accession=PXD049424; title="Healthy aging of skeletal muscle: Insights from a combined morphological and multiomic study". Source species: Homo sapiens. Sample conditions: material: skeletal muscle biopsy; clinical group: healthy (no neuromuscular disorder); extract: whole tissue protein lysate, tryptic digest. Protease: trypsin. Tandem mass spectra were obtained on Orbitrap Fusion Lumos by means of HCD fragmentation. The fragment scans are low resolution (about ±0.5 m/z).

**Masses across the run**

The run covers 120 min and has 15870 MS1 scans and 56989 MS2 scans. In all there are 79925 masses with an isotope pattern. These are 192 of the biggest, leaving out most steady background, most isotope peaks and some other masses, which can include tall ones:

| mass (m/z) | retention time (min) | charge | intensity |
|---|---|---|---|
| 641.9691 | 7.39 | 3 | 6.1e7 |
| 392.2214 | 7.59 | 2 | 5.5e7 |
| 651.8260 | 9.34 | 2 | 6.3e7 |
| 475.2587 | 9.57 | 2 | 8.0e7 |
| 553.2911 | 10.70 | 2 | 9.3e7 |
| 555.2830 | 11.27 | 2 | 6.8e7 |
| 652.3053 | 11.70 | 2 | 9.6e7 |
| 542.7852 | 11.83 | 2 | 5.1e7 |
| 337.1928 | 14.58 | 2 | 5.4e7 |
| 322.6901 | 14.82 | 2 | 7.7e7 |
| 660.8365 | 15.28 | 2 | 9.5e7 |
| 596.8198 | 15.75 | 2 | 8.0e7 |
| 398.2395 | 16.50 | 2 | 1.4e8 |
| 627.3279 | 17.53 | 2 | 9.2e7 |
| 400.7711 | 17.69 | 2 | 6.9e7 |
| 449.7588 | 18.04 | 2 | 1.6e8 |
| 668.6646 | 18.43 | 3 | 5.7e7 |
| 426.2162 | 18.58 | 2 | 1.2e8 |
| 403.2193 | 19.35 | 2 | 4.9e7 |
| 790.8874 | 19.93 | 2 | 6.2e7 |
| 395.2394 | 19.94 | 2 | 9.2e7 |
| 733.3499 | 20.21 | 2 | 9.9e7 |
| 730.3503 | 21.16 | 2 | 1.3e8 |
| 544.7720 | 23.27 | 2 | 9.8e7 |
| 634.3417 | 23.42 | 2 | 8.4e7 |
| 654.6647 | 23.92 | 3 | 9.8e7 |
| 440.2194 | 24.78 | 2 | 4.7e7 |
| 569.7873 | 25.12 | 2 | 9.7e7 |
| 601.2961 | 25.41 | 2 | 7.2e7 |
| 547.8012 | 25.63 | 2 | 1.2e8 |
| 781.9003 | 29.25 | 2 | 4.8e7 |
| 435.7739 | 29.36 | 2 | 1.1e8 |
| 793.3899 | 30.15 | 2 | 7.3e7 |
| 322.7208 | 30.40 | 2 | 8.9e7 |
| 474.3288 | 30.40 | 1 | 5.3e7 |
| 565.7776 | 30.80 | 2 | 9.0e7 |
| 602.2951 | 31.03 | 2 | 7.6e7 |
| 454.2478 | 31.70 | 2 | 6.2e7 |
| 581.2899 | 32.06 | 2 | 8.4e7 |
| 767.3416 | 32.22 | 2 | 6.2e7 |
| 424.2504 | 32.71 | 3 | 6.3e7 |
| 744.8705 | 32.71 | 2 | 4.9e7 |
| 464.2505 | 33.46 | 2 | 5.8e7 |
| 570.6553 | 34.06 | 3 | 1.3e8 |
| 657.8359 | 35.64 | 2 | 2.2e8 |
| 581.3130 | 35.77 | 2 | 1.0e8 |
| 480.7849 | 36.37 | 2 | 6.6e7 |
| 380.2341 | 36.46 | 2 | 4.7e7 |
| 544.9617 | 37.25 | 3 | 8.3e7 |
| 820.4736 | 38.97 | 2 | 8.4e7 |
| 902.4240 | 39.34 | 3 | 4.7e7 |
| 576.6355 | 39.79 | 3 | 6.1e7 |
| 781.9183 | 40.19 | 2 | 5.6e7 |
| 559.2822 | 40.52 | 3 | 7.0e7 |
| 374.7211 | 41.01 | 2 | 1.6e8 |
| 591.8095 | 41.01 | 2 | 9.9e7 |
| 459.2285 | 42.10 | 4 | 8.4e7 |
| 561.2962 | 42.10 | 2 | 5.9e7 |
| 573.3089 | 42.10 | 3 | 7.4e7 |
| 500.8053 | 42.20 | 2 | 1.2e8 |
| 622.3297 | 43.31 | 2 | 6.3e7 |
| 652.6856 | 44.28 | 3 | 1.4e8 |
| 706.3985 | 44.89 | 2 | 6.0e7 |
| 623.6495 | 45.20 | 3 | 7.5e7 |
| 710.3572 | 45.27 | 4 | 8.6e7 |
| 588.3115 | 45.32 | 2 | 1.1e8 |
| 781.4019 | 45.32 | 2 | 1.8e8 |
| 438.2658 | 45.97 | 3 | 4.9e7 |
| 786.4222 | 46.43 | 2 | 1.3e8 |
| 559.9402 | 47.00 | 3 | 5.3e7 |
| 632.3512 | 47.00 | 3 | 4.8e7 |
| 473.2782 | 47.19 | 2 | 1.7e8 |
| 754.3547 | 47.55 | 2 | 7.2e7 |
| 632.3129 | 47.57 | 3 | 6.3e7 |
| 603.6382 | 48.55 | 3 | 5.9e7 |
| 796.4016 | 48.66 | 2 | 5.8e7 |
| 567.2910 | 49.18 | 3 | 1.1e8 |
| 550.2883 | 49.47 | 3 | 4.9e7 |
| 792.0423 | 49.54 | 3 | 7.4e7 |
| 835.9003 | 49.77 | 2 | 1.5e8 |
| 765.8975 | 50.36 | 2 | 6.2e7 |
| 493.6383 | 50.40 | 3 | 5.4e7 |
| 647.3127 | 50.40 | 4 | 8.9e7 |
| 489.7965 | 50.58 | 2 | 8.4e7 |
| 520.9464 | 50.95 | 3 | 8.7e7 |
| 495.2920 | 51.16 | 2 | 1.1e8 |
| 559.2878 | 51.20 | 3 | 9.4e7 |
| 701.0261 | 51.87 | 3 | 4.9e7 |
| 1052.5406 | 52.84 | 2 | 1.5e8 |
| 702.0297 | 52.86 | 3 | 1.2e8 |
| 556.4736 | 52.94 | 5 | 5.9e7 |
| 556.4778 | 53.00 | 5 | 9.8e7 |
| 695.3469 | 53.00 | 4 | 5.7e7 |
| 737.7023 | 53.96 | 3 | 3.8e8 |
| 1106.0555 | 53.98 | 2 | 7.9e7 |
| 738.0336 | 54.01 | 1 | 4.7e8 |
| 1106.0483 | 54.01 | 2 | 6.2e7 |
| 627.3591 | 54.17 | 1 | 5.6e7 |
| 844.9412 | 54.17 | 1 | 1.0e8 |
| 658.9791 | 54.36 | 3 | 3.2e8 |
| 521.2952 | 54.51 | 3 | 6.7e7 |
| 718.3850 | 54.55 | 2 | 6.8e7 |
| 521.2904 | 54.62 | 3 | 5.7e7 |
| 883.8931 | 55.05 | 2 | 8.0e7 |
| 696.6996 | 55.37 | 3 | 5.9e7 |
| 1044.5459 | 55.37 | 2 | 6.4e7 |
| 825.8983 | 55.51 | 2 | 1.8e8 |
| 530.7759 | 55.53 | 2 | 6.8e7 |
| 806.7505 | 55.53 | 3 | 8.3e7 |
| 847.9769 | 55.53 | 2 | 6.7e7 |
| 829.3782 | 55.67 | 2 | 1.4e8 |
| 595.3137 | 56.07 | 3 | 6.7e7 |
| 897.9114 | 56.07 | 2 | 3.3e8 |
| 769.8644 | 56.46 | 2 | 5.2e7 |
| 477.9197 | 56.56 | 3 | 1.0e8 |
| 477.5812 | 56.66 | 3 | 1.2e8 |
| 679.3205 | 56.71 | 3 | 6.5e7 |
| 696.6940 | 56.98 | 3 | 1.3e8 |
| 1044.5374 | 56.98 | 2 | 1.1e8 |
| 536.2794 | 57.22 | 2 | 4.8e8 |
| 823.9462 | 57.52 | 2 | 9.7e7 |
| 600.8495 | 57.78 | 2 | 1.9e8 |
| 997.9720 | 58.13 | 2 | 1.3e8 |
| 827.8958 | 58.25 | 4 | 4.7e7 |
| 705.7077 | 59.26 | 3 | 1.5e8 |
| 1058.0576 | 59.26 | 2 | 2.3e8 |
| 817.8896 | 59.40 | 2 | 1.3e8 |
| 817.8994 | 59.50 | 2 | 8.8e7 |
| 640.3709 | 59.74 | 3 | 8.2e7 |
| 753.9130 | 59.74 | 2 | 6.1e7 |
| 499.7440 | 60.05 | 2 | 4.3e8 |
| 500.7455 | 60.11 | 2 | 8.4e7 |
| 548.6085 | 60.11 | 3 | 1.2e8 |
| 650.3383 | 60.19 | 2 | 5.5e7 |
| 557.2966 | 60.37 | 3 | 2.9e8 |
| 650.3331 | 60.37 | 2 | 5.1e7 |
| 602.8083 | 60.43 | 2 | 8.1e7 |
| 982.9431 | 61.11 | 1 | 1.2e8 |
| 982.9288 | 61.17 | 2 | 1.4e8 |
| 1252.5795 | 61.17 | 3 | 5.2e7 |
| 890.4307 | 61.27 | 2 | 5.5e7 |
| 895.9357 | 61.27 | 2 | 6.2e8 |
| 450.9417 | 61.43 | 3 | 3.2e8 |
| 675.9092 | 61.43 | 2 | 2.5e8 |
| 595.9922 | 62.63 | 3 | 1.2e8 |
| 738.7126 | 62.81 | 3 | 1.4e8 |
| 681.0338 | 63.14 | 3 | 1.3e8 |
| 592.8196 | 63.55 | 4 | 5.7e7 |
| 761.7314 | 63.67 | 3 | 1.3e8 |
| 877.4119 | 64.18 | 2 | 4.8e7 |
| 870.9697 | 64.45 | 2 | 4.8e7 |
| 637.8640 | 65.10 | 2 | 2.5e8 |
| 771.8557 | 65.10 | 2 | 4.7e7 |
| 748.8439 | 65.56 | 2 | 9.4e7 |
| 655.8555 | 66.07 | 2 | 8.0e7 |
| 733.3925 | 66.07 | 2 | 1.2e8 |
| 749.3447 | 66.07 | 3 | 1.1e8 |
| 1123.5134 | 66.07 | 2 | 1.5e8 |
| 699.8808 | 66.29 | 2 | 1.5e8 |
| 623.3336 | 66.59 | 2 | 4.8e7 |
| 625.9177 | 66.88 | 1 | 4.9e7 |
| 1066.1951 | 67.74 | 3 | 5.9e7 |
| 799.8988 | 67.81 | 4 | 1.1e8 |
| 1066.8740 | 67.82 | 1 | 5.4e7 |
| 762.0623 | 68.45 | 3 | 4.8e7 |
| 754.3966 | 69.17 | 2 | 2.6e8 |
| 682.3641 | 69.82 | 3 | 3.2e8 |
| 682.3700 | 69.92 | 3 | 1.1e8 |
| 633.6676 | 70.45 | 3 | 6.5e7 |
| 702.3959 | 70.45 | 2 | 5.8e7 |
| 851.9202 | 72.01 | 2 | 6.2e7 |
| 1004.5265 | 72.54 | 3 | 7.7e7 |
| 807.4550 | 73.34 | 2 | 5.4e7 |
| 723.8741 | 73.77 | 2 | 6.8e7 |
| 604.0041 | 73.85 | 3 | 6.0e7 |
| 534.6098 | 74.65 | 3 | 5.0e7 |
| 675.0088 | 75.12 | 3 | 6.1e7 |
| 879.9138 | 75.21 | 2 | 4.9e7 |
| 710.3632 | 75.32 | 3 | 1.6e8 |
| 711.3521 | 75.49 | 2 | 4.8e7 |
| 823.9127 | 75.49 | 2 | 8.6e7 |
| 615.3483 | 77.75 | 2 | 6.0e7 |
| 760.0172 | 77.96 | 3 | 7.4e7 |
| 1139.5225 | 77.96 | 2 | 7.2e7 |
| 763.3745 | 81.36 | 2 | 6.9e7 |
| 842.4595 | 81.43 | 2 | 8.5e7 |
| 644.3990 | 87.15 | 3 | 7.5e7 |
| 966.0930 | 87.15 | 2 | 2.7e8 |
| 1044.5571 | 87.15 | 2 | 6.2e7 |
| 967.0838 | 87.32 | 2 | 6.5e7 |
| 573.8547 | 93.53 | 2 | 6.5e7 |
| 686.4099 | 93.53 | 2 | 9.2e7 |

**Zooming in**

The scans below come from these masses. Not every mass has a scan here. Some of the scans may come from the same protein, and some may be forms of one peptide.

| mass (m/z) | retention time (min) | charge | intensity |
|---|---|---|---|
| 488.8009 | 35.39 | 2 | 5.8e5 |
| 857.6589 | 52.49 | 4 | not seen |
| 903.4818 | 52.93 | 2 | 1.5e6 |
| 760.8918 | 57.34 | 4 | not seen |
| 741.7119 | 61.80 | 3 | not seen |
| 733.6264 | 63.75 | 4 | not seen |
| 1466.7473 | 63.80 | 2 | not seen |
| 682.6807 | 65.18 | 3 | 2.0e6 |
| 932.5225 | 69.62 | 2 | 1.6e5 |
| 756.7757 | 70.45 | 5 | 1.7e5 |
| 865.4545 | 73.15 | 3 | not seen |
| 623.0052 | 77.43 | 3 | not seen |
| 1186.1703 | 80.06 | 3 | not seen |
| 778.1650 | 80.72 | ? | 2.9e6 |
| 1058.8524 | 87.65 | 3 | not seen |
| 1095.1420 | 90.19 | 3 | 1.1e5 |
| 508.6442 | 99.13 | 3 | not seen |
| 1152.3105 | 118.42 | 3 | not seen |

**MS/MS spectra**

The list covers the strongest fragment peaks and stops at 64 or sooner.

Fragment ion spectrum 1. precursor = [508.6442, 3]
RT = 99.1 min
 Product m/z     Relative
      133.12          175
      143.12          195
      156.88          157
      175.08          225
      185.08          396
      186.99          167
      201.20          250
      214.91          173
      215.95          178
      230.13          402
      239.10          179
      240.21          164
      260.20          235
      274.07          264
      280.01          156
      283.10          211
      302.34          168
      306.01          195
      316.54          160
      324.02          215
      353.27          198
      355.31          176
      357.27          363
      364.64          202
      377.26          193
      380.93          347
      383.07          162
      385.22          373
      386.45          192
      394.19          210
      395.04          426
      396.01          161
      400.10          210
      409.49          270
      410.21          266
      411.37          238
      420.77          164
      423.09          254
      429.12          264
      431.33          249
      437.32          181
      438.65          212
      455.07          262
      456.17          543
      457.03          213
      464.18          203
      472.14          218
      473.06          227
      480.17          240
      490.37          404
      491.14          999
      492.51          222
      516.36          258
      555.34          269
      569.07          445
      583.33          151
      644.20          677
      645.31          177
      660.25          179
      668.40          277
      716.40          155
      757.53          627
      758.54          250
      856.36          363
Peptide: IAAEALVVLQELVR
Match confidence: secure, 99%
Next best: none in contention
Protein: Cullin-associated NEDD8-dissociated protein 2 (CAND2, O75155)
Interpreted peaks: y(1) 175.08 | b(2) 185.08 | y(2) 274.07 | b(4) 385.22 | b(5) 456.17 | b(5) iso1 457.03 | y(4) 516.36 | b(11)++ or b(6) 569.07 | y(5) 644.20 | y(5) iso1 645.31 | b(7) 668.40 | y(6) 757.53 | y(6) iso1 758.54 | y(7) 856.36

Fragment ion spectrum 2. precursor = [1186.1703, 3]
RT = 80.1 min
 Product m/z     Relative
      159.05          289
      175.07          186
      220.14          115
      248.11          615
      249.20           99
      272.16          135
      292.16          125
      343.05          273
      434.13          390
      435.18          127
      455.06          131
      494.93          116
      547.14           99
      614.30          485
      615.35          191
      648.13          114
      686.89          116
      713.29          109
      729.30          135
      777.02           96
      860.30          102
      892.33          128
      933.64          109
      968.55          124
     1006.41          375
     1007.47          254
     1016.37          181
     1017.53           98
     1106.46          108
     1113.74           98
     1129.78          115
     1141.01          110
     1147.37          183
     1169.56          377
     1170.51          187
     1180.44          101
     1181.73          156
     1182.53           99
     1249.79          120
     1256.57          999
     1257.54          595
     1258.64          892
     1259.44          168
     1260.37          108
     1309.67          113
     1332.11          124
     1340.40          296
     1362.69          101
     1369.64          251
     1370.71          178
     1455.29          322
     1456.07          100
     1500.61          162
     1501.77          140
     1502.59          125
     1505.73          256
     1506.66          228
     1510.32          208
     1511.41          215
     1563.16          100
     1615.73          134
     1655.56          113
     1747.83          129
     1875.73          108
Peptide: SC(+57.02)WLTTEYPGHYGEEMDMISYNYDYYIR
Match confidence: secure, 99%
Next best: none in contention
Protein: Dermatopontin (DPT, Q07507)
Interpreted peaks: imm. W 159.05 | y(1) 175.07 | a(2) 220.14 | b(2) 248.11 | b(3) 434.13 | b(3) iso1 435.18 | b(4) 547.14 | y(4) 614.30 | y(4) iso1 615.35 | b(5) 648.13 | y(5) 729.30 | b(13)++ 777.02 | b(7)-H2O 860.30 | y(6) 892.33 | y(7) 1006.41 | y(7) iso1 1007.47 | y(8) 1169.56 | y(8) iso1 1170.51 | p-H2O+++ 1180.44 | y(18)++ 1181.73 | y(9) 1256.57 | y(9) iso1 1257.54 | y(20)++ 1258.64 | y(21)++ 1340.40 | y(10) 1369.64 | y(10) iso1 1370.71 | y(23)++ 1455.29 | y(11) 1500.61 | y(11) iso1 1501.77 | y(24)++ 1505.73 | y(12) 1615.73 | y(26)++ 1655.56 | y(14) 1875.73

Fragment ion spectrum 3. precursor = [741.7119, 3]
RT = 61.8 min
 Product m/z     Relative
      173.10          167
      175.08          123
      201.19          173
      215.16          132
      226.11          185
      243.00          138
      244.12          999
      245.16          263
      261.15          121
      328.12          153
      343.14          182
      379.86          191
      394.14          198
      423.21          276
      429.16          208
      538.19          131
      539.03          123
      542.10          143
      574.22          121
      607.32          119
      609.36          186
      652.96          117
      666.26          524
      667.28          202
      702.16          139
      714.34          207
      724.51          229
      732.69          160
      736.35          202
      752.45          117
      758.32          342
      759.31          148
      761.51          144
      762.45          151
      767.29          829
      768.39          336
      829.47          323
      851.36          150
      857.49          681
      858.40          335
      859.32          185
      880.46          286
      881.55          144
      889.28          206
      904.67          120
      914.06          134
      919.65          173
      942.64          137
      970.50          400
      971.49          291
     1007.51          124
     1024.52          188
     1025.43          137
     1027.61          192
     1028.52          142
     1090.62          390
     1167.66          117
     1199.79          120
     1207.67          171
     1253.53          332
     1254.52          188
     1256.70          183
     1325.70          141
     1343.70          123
Peptide: RGITNLCVIGGDGSLTGADTFR
Match confidence: secure, 99%
Next best: none in contention
Protein: ATP-dependent 6-phosphofructokinase, muscle type (PFKM, P08237)
Interpreted peaks: y(1) 175.08 | b(6)++ 328.12 | b(7)++ 379.86 | y(3) 423.21 | b(8)++ 429.16 | y(4) 538.19 | y(5) 609.36 | y(6) 666.26 | y(6) iso1 667.28 | y(15)-H2O++ 724.51 | b(7) 758.32 | b(7) iso1 759.31 | y(7) 767.29 | y(7) iso1 768.39 | a(8) 829.47 | b(8) 857.49 | b(8) iso1 858.40 | y(8) 880.46 | y(8) iso1 881.55 | b(9) 970.50 | b(9) iso1 971.49 | y(10) 1024.52 | y(10) iso1 1025.43 | b(10) 1027.61 | b(10) iso1 1028.52 | y(13) 1253.53 | y(13) iso1 1254.52 | b(13) 1256.70 | b(14) 1343.70

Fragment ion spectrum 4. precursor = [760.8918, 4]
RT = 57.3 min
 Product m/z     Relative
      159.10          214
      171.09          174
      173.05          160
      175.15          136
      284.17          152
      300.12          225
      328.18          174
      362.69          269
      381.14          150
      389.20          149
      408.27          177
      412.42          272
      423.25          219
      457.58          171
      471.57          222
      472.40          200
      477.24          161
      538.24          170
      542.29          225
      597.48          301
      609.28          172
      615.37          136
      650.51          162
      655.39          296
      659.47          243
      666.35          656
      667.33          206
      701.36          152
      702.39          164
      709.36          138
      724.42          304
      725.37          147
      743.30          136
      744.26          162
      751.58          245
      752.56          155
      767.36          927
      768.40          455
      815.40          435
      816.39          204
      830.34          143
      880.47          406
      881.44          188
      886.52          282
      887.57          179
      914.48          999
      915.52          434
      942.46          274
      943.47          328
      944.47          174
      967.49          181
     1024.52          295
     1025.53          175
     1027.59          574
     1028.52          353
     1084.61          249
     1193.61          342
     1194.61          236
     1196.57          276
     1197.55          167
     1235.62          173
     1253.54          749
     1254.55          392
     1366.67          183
Peptide: AAYNLVKR(+0.98)GITNLC(+57.02)VIGGDGSLTGADTFR
Match confidence: uncertain, 45%
Next best: AAYNLVKRGITN(+0.98)LC(+57.02)VIGGDGSLTGADTFR, outside chance, 35%; AAYN(+0.98)LVKRGITNLC(+57.02)VIGGDGSLTGADTFR, outside chance, 15%
Positional isomers that this scan does not fully resolve.
Protein: ATP-dependent 6-phosphofructokinase, muscle type (PFKM, P08237)
Interpreted peaks under the best match: y(1) 175.15 | y(3) 423.25 | y(4) 538.24 | y(5) 609.28 | b(6)-NH3 615.37 | y(6) 666.35 | y(6) iso1 667.33 | y(15)-H2O++ 724.42 | y(7) 767.36 | y(7) iso1 768.40 | y(8) 880.47 | y(8) iso1 881.44 | b(17)-H2O++ or b(17)-NH3++ 914.48 | y(9) 967.49 | y(10) 1024.52 | y(10) iso1 1025.53 | y(12) 1196.57 | y(12) iso1 1197.55 | y(13)-H2O 1235.62 | y(13) 1253.54 | y(13) iso1 1254.55 | y(14) 1366.67

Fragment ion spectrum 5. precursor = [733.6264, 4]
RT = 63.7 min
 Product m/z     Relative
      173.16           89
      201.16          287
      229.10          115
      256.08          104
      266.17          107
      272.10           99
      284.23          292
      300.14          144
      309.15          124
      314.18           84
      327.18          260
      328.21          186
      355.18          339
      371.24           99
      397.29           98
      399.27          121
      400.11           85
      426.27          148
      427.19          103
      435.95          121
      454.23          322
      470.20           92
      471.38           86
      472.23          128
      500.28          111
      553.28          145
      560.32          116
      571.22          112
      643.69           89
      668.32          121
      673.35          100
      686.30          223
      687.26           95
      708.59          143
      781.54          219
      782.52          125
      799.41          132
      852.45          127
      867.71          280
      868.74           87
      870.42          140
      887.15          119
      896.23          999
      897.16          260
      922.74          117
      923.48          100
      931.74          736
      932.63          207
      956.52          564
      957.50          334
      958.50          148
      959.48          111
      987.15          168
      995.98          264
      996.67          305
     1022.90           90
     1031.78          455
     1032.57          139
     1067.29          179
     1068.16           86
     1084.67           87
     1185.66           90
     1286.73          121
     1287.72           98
Peptide: EGSVVVDLAAEAGGNFETTKPGELYIHK
Match confidence: secure, 99%
Next best: none in contention
Protein: NAD(P) transhydrogenase, mitochondrial (NNT, Q13423)
Interpreted peaks: b(3)-H2O 256.08 | y(2)-H2O 266.17 | y(2) 284.23 | b(4)-H2O 355.18 | y(3) 397.29 | b(5)-H2O 454.23 | b(5) 472.23 | b(6)-H2O 553.28 | y(4) 560.32 | b(6) 571.22 | b(7)-H2O 668.32 | y(5) 673.35 | b(7) 686.30 | b(7) iso1 687.26 | y(12)++ 708.59 | b(8) 799.41 | b(9)-H2O 852.45 | y(15)++ 867.71 | b(9) 870.42 | y(16)-H2O++ or y(25)+++ 887.15 | y(16)++ 896.23 | y(17)++ 931.74 | y(8) 956.52 | y(8) iso1 957.50 | y(18)++ 995.98 | y(19)++ 1031.78 | y(20)++ 1067.29 | y(9) 1084.67 | y(10) 1185.66 | y(11) 1286.73 | y(11) iso1 1287.72

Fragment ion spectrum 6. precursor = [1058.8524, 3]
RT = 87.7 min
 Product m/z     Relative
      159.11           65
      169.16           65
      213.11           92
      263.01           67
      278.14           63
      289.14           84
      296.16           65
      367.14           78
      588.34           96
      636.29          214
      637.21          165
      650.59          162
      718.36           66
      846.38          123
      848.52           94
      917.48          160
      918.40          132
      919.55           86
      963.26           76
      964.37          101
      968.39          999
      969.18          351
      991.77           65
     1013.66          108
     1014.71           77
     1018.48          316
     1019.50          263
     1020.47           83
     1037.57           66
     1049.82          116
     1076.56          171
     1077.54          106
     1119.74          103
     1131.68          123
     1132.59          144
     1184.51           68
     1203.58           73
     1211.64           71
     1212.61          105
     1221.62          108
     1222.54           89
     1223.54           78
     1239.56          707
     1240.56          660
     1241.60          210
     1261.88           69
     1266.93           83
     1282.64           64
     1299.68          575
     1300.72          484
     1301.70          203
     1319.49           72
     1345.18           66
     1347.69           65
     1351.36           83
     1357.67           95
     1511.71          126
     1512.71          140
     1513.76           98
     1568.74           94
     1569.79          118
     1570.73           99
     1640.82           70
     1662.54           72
Peptide: KSDLFQEDLYPPTAGPDPALTAEEWLGGR selected as M+1
Match confidence: probable, 85%
Next best: none in contention
Protein: Coronin-1A (CORO1A, P31146)
Interpreted peaks: imm. W 159.11 | y(3) 289.14 | b(5)++ 296.16 | y(5) 588.34 | y(12)++ 650.59 | y(7) 846.38 | b(7) 848.52 | y(8) 917.48 | y(19)++ 968.39 | y(9) 1018.48 | y(20)++ 1049.82 | b(9) 1076.56 | b(9) iso1 1077.54 | y(10) 1131.68 | y(11)-H2O 1184.51 | a(10) 1211.64 | b(10)-H2O 1221.62 | b(10) 1239.56 | b(10) iso1 1240.56 | y(12)-NH3 1282.64 | y(12) 1299.68 | y(12) iso1 1300.72 | y(14) 1511.71 | y(14) iso1 1512.71 | y(15) 1568.74

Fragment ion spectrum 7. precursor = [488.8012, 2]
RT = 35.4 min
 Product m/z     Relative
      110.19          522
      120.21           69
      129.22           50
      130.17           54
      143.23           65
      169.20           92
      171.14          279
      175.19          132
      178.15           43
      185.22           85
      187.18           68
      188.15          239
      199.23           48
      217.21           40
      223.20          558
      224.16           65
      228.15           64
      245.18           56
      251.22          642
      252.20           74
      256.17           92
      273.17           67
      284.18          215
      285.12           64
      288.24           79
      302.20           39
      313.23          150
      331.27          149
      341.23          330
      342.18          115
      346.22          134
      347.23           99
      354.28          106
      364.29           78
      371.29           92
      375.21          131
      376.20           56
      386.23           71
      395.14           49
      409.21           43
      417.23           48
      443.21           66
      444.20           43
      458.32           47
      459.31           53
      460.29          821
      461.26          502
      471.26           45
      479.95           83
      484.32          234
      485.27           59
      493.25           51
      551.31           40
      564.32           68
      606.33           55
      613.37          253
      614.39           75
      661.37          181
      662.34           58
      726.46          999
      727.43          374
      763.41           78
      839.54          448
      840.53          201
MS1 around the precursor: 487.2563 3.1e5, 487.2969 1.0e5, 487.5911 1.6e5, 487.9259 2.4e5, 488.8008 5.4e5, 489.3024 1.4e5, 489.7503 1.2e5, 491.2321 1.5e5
Peptide: HLIEIPVR
Match confidence: secure, 99%
Next best: none in contention
Protein: Heat shock protein beta-3 (HSPB3, Q12988)
Interpreted peaks: y(1) 175.19 | a(2) 223.20 | b(2) 251.22 | y(2)-H2O 256.17 | b(3)-H2O 346.22 | y(3)-NH3 354.28 | b(3) 364.29 | y(3) 371.29 | p-H2O++ 479.95 | y(4) 484.32 | y(4) iso1 485.27 | b(4) 493.25 | b(5) 606.33 | y(5) 613.37 | y(5) iso1 614.39 | y(6) 726.46 | y(6) iso1 727.43 | y(7) 839.54 | y(7) iso1 840.53

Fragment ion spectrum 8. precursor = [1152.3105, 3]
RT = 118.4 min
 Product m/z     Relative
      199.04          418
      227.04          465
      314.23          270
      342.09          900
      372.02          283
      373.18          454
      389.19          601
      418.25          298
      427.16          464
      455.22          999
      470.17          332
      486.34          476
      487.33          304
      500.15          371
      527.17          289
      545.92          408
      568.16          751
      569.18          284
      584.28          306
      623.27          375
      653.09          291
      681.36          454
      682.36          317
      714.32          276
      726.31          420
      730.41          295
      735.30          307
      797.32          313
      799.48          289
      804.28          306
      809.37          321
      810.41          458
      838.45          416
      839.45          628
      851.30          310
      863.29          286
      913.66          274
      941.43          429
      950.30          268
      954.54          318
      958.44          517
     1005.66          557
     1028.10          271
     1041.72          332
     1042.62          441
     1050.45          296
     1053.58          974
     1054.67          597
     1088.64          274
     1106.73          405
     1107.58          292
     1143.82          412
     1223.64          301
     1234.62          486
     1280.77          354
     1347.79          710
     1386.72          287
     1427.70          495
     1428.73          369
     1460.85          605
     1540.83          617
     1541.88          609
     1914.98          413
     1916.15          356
Peptide: SHFQILLDVVQFLPEDIIIQTFEGWLLIK
Match confidence: secure, 99%
Next best: none in contention
Protein: Heat shock protein beta-3 (HSPB3, Q12988)
Interpreted peaks: b(3) 372.02 | y(3) 373.18 | y(4) 486.34 | b(4) 500.15 | b(9)++ 527.17 | b(12)++ 714.32 | b(6) 726.31 | b(7) 839.45 | b(16)++ 941.43 | b(8) 954.54 | y(16)++ 958.44 | y(8) 1005.66 | b(9) 1053.58 | y(9) 1106.73 | y(9) iso1 1107.58 | y(10) 1234.62 | b(11) 1280.77 | y(11) 1347.79 | b(12) 1427.70 | b(12) iso1 1428.73 | y(12) 1460.85 | b(13) 1540.83 | y(16) 1914.98 | y(16) iso1 1916.15

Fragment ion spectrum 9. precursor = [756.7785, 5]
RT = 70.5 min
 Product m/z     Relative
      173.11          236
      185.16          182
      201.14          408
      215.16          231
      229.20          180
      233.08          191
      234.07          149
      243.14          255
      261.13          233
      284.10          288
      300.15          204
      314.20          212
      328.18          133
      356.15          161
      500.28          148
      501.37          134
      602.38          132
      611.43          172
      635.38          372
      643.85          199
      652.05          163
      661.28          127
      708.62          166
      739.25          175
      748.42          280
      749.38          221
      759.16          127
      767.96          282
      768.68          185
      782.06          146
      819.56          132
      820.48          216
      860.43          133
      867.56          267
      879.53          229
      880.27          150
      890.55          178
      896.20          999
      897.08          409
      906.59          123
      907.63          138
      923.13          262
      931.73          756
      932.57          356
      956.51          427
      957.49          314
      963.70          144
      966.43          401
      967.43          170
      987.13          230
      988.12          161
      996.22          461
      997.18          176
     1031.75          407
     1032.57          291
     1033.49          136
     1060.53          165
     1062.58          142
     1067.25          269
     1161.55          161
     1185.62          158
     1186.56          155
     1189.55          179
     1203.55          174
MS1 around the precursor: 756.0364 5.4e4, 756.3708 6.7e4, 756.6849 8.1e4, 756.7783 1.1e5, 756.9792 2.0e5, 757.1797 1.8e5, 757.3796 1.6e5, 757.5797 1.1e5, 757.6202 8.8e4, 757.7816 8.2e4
Against scan 5, the neutral mass is about 848.38 Da heavier. Recurring here: scan 5's y(8), y(10), y(12)++, y(15)++, y(17)++, y(18)++, y(19)++ and y(20)++.
Peptide: EMIESMKEGSVVVDLAAEAGGNFETTKPGELYIHK
Match confidence: probable, 90%
Next best: none in contention
Protein: NAD(P) transhydrogenase, mitochondrial (NNT, Q13423)
Interpreted peaks: a(2) 233.08 | b(2) 261.13 | y(2) 284.10 | b(3)-H2O 356.15 | b(11)++ 611.43 | y(11)++ 643.85 | y(12)++ 708.62 | b(14)++ 767.96 | y(15)++ 867.56 | y(17)++ 931.73 | y(8) 956.51 | y(8) iso1 957.49 | y(18)++ 996.22 | y(19)++ 1031.75 | y(20)++ 1067.25 | y(10) 1185.62 | b(11)-H2O 1203.55

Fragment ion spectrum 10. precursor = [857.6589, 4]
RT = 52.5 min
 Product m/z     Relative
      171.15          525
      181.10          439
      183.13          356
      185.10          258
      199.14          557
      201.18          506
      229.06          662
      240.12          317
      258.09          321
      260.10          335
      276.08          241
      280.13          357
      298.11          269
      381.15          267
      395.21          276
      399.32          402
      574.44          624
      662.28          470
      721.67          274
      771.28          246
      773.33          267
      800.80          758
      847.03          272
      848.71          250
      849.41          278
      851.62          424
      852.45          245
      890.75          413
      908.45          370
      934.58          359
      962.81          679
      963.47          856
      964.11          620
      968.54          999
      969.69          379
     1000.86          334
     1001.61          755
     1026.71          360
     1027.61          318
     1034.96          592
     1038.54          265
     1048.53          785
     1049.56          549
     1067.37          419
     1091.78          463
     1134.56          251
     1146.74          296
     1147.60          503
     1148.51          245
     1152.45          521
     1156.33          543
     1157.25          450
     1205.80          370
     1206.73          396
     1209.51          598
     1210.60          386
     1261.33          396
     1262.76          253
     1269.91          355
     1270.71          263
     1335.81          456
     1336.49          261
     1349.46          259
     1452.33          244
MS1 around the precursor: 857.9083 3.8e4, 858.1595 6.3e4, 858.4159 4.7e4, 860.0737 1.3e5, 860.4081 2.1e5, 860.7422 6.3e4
Peptide: IDPTVTMMQVEEKPDVTYSDVGGC(+57.02)KEQIEK selected as M+1
Match confidence: probable, 85%
Next best: none in contention
Protein: 26S proteasome regulatory subunit 7 (PSMC2, P35998)
Interpreted peaks: a(2) 201.18 | b(2) 229.06 | y(2) 276.08 | a(3) 298.11 | y(10)++ 574.44 | y(20)+++ 771.28 | y(22)+++ 847.03 | y(23)+++ 890.75 | y(7) 934.58 | y(17)++ 962.81 | y(26)+++ 1000.86 | y(9) 1048.53 | y(9) iso1 1049.56 | y(19)++ 1091.78 | y(10) 1147.60 | y(10) iso1 1148.51 | y(20)++ 1156.33 | y(21)++ 1205.80 | y(11) 1262.76 | y(22)++ 1269.91 | y(12) 1349.46

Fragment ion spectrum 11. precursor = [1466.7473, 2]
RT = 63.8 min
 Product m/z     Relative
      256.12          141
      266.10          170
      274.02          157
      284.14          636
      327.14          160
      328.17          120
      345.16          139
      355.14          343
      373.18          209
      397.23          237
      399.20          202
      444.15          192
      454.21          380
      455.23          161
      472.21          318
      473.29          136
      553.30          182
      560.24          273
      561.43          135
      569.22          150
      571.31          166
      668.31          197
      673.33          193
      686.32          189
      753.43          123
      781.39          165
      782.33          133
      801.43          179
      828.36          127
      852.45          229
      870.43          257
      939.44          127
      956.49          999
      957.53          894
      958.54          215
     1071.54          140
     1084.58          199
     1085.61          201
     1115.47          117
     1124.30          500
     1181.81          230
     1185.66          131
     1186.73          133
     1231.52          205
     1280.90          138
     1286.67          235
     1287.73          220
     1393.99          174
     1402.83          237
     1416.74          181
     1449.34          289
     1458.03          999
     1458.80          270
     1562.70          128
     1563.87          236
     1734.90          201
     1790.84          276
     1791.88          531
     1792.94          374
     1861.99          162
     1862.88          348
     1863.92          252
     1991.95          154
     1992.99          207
Against scan 5, the neutral mass is about 1.00 Da heavier. Recurring here: that scan's y(2), y(3), y(4), y(5), y(8), y(9), y(10) and y(11).
Peptide: EGSVVVDLAAEAGGN(+0.98)FETTKPGELYIHK
Match confidence: favoured, 70%
Next best: EGSVVVDLAAEAGGNFETTKPGELYIHK selected as M+1, outside chance, 20%
The 1 Da shift has two readings: isotope or deamidation.
Protein: NAD(P) transhydrogenase, mitochondrial (NNT, Q13423)
Interpreted peaks under the best match: b(3)-H2O 256.12 | y(2)-H2O 266.10 | b(3) 274.02 | y(2) 284.14 | a(4) 345.16 | b(4)-H2O 355.14 | b(4) 373.18 | y(3) 397.23 | a(5) 444.15 | b(5)-H2O 454.21 | b(5)-H2O iso1 455.23 | b(5) 472.21 | b(5) iso1 473.29 | b(6)-H2O 553.30 | y(4) 560.24 | y(4) iso1 561.43 | b(6) 571.31 | b(7)-H2O 668.31 | y(5) 673.33 | b(7) 686.32 | b(8)-H2O 781.39 | b(9)-H2O 852.45 | b(9) 870.43 | y(8)-NH3 939.44 | y(8) 956.49 | y(9) 1084.58 | y(21)++ 1124.30 | y(22)++ 1181.81 | y(10) 1185.66 | y(24)++ 1280.90 | y(11) 1286.67 | y(11) iso1 1287.73 | p-H2O++ 1458.03 | y(13) 1562.70 | y(15) 1734.90 | y(16) 1791.88 | y(16) iso1 1792.94 | y(17) 1862.88 | y(17) iso1 1863.92 | y(18) 1991.95 | y(18) iso1 1992.99

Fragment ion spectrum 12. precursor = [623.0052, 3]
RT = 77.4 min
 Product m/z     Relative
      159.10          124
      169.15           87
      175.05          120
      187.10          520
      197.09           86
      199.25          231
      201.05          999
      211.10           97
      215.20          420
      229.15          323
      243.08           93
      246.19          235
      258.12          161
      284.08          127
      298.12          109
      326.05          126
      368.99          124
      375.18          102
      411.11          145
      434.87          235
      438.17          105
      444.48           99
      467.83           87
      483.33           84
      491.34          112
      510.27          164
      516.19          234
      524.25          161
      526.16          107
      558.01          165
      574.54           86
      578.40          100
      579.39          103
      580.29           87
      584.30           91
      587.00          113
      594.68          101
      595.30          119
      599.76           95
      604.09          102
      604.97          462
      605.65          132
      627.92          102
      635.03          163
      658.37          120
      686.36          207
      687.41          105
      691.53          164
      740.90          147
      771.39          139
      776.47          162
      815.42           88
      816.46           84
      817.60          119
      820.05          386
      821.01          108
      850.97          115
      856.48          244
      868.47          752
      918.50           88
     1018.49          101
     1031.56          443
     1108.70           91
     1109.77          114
Peptide: DLSAVLC(+57.02)HDGILVVEVK
Match confidence: secure, 99%
Next best: none in contention
Protein: Heat shock protein beta-3 (HSPB3, Q12988)
Interpreted peaks: a(2) 201.05 | b(2)-H2O 211.10 | b(2) 229.15 | y(2) 246.19 | b(3)-H2O 298.12 | y(3) 375.18 | y(11)++ 635.03 | y(6) 686.36 | y(6) iso1 687.41 | y(12)++ 691.53 | y(13)++ 740.90 | y(14)++ 776.47 | y(15)++ 820.05 | y(8) 856.48 | y(10) 1108.70

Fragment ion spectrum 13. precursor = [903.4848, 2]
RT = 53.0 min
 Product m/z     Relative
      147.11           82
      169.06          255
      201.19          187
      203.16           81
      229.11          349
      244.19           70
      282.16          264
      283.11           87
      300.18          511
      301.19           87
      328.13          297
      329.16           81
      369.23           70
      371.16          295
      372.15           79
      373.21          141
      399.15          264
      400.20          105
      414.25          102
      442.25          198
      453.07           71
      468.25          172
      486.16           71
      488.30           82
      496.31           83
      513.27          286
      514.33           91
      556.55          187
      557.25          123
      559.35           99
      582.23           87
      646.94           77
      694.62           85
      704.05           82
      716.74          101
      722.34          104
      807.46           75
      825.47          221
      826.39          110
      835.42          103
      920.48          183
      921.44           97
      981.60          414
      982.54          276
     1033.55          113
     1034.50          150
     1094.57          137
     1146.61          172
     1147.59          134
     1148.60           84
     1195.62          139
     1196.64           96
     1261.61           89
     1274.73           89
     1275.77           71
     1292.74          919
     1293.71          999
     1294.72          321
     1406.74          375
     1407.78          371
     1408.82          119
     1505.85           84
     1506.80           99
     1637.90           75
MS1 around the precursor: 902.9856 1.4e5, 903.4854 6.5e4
Peptide: APMVNPTLGVHEADLLK selected as M+1
Match confidence: probable, 90%
Next best: none in contention
Protein: NAD(P) transhydrogenase, mitochondrial (NNT, Q13423)
Interpreted peaks: y(1) 147.11 | b(2) 169.06 | b(3)-H2O 282.16 | b(3) 300.18 | a(4) 371.16 | y(3) 373.21 | b(4) 399.15 | y(4) 488.30 | b(5)-NH3 496.31 | b(5) 513.27 | b(5) iso1 514.33 | y(5) 559.35 | a(6) 582.23 | y(12)++ 646.94 | y(13)++ 704.05 | y(7) 825.47 | y(7) iso1 826.39 | y(9) 981.60 | y(9) iso1 982.54 | y(10) 1094.57 | y(11) 1195.62 | y(11) iso1 1196.64 | y(12)-H2O 1274.73 | y(12) 1292.74 | y(13) 1406.74 | y(13) iso1 1407.78 | y(14) 1505.85 | y(14) iso1 1506.80

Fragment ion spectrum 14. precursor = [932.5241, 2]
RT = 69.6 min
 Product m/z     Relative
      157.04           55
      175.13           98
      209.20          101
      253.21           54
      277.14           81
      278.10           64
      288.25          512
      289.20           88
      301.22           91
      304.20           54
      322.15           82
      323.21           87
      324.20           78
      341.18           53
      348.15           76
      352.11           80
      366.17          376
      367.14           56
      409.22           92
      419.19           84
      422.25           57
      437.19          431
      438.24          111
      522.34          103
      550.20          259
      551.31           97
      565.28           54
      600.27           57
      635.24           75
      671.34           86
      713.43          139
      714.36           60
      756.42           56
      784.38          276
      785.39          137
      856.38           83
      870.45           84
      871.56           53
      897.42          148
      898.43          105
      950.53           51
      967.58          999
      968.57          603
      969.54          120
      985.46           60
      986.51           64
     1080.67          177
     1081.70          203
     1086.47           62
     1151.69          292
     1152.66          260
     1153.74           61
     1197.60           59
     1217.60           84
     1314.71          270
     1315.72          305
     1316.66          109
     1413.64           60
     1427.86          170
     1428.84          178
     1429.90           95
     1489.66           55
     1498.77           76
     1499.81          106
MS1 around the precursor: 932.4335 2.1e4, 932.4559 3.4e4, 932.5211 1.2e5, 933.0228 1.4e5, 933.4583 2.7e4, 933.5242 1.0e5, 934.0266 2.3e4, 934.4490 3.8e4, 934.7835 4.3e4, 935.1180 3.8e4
Peptide: LDHALYALPGPTIVDLR
Match confidence: secure, 99%
Next best: none in contention
Protein: Heat shock protein beta-3 (HSPB3, Q12988)
Interpreted peaks: y(1)-H2O 157.04 | y(1) 175.13 | y(2) 288.25 | b(3)-H2O 348.15 | b(3) 366.17 | b(3) iso1 367.14 | a(4) 409.22 | b(4)-H2O 419.19 | b(4) 437.19 | b(4) iso1 438.24 | a(5) 522.34 | b(5) 550.20 | b(5) iso1 551.31 | b(6) 713.43 | a(7) 756.42 | b(7) 784.38 | b(7) iso1 785.39 | y(8) 870.45 | y(8) iso1 871.56 | b(8) 897.42 | b(8) iso1 898.43 | y(9)-NH3 950.53 | y(9) 967.58 | y(9) iso1 968.57 | y(10) 1080.67 | y(11) 1151.69 | y(11) iso1 1152.66 | y(12) 1314.71 | y(13) 1427.86 | y(13) iso1 1428.84 | y(14) 1498.77

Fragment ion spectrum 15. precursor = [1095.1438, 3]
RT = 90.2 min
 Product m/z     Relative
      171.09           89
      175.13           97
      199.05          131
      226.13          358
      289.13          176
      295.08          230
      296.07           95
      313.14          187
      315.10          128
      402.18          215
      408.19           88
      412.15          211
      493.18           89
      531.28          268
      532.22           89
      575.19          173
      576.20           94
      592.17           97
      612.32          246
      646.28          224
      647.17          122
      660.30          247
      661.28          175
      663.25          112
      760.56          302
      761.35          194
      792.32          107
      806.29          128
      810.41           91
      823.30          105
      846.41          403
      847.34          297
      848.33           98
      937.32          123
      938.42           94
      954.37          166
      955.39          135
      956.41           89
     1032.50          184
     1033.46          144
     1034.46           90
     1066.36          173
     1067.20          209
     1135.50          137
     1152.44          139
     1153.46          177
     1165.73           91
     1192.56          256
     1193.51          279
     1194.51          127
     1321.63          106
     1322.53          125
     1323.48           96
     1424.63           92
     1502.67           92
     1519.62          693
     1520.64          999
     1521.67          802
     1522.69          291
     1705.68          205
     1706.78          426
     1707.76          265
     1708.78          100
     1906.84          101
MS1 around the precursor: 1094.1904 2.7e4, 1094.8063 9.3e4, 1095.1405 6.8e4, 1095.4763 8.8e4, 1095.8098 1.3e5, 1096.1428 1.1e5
Peptide: QWNYAC(+57.02)MPTPQSLGEPTEC(+57.02)WWEEINR selected as M+1
Match confidence: favoured, 80%
Next best: none in contention
Protein: Dermatopontin (DPT, Q07507), if the peptide is right
Interpreted peaks: y(1) 175.13 | y(2) 289.13 | b(2) 315.10 | y(3) 402.18 | b(3)-NH3 or b(6)++ 412.15 | y(4) 531.28 | y(4) iso1 532.22 | b(4)-NH3 575.19 | b(4) 592.17 | b(5)-NH3 646.28 | b(5)-NH3 iso1 647.17 | y(5) 660.30 | b(5) 663.25 | y(11)++ 760.56 | b(6)-NH3 806.29 | b(6) 823.30 | y(6) 846.41 | b(7)-NH3 937.32 | b(7)-NH3 iso1 938.42 | b(7) 954.37 | y(7) 1032.50 | y(7) iso1 1033.46 | y(17)++ 1066.36 | b(9)-NH3 1135.50 | b(9) 1152.44 | y(8) 1192.56 | y(9) 1321.63 | y(11)-NH3 1502.67 | y(11) 1519.62 | y(13) 1705.68

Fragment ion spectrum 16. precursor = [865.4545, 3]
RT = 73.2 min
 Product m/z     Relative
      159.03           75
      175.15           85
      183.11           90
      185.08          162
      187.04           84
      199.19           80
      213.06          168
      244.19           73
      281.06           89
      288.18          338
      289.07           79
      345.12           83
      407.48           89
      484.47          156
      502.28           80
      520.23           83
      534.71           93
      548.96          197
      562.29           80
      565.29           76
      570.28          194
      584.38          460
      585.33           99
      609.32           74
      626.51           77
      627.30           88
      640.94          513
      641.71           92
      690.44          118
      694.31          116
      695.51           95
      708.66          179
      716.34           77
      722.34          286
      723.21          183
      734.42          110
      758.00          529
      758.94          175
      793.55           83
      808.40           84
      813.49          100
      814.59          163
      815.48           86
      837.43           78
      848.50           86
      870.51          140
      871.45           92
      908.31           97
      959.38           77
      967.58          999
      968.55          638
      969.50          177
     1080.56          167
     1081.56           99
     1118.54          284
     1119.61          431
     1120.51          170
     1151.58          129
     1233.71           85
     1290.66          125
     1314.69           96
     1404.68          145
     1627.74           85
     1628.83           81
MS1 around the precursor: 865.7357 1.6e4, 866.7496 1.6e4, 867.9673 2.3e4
Against scan 14, the neutral mass is about 730.31 Da heavier. Shared peaks include that scan's y(1), y(2), y(8), y(9), y(10), y(11) and y(12). Shifted by that mass: scan 14's b(8) to 1627.74 (b(14) here).
Peptide: GLEDC(+57.02)RLDHALYALPGPTIVDLR
Match confidence: secure, 99%
Next best: none in contention
Protein: Heat shock protein beta-3 (HSPB3, Q12988)
Interpreted peaks: y(1) 175.15 | y(2) 288.18 | y(7)++ 407.48 | y(9)++ 484.47 | y(4) 502.28 | b(9)++ 548.96 | b(10)++ or y(16)+++ 584.38 | b(17)+++ 627.30 | b(11)++ 640.94 | y(6) 716.34 | b(12)++ 722.34 | b(13)++ 758.00 | y(7) 813.49 | b(14)++ 814.59 | y(8) 870.51 | y(8) iso1 871.45 | b(8) 959.38 | y(9) 967.58 | y(9) iso1 968.55 | y(10) 1080.56 | y(10) iso1 1081.56 | y(11) 1151.58 | y(12) 1314.69 | b(14) 1627.74 | b(14) iso1 1628.83

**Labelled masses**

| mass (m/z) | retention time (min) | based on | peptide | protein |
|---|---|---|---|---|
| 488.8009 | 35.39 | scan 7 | HLIEIPVR | HSPB3 |
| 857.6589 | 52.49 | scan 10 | IDPTVTMMQVEEKPDVTYSDVGGC(+57.02)KEQIEK selected as M+1 | PSMC2 |
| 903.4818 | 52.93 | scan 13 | APMVNPTLGVHEADLLK selected as M+1 | NNT |
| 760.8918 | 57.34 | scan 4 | AAYNLVKR(+0.98)GITNLC(+57.02)VIGGDGSLTGADTFR (site uncertain) | PFKM |
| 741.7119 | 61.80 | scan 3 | RGITNLCVIGGDGSLTGADTFR | PFKM |
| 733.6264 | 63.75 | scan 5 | EGSVVVDLAAEAGGNFETTKPGELYIHK | NNT |
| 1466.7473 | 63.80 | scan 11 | EGSVVVDLAAEAGGN(+0.98)FETTKPGELYIHK (uncertain) | NNT |
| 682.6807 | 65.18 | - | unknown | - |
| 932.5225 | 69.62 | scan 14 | LDHALYALPGPTIVDLR | HSPB3 |
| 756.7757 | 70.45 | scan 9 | EMIESMKEGSVVVDLAAEAGGNFETTKPGELYIHK | NNT |
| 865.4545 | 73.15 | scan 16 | GLEDC(+57.02)RLDHALYALPGPTIVDLR | HSPB3 |
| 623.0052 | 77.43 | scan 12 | DLSAVLC(+57.02)HDGILVVEVK | HSPB3 |
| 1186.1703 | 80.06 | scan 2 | SC(+57.02)WLTTEYPGHYGEEMDMISYNYDYYIR | DPT |
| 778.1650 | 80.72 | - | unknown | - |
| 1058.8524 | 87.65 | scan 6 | KSDLFQEDLYPPTAGPDPALTAEEWLGGR selected as M+1 | CORO1A |
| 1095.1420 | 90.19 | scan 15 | QWNYAC(+57.02)MPTPQSLGEPTEC(+57.02)WWEEINR selected as M+1 (uncertain) | DPT, if the peptide is right |
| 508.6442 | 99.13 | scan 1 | IAAEALVVLQELVR | CAND2 |
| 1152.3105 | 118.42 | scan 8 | SHFQILLDVVQFLPEDIIIQTFEGWLLIK | HSPB3 |

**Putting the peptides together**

- Scans 3 and 4: 2 peptides of ATP-dependent 6-phosphofructokinase, muscle type (PFKM, P08237). These scans cover residues 101-129 of its 780 residues.
- Scans 5, 9, 11 and 13: 3 peptides of NAD(P) transhydrogenase, mitochondrial (NNT, Q13423). These scans cover residues 130-146 and 332-366 of its 1086 residues.
- Scans 7, 8, 12, 14 and 16: 5 peptides of Heat shock protein beta-3 (HSPB3, Q12988). These scans cover residues 8-15, 24-46, 69-97 and 128-144 of its 150 residues.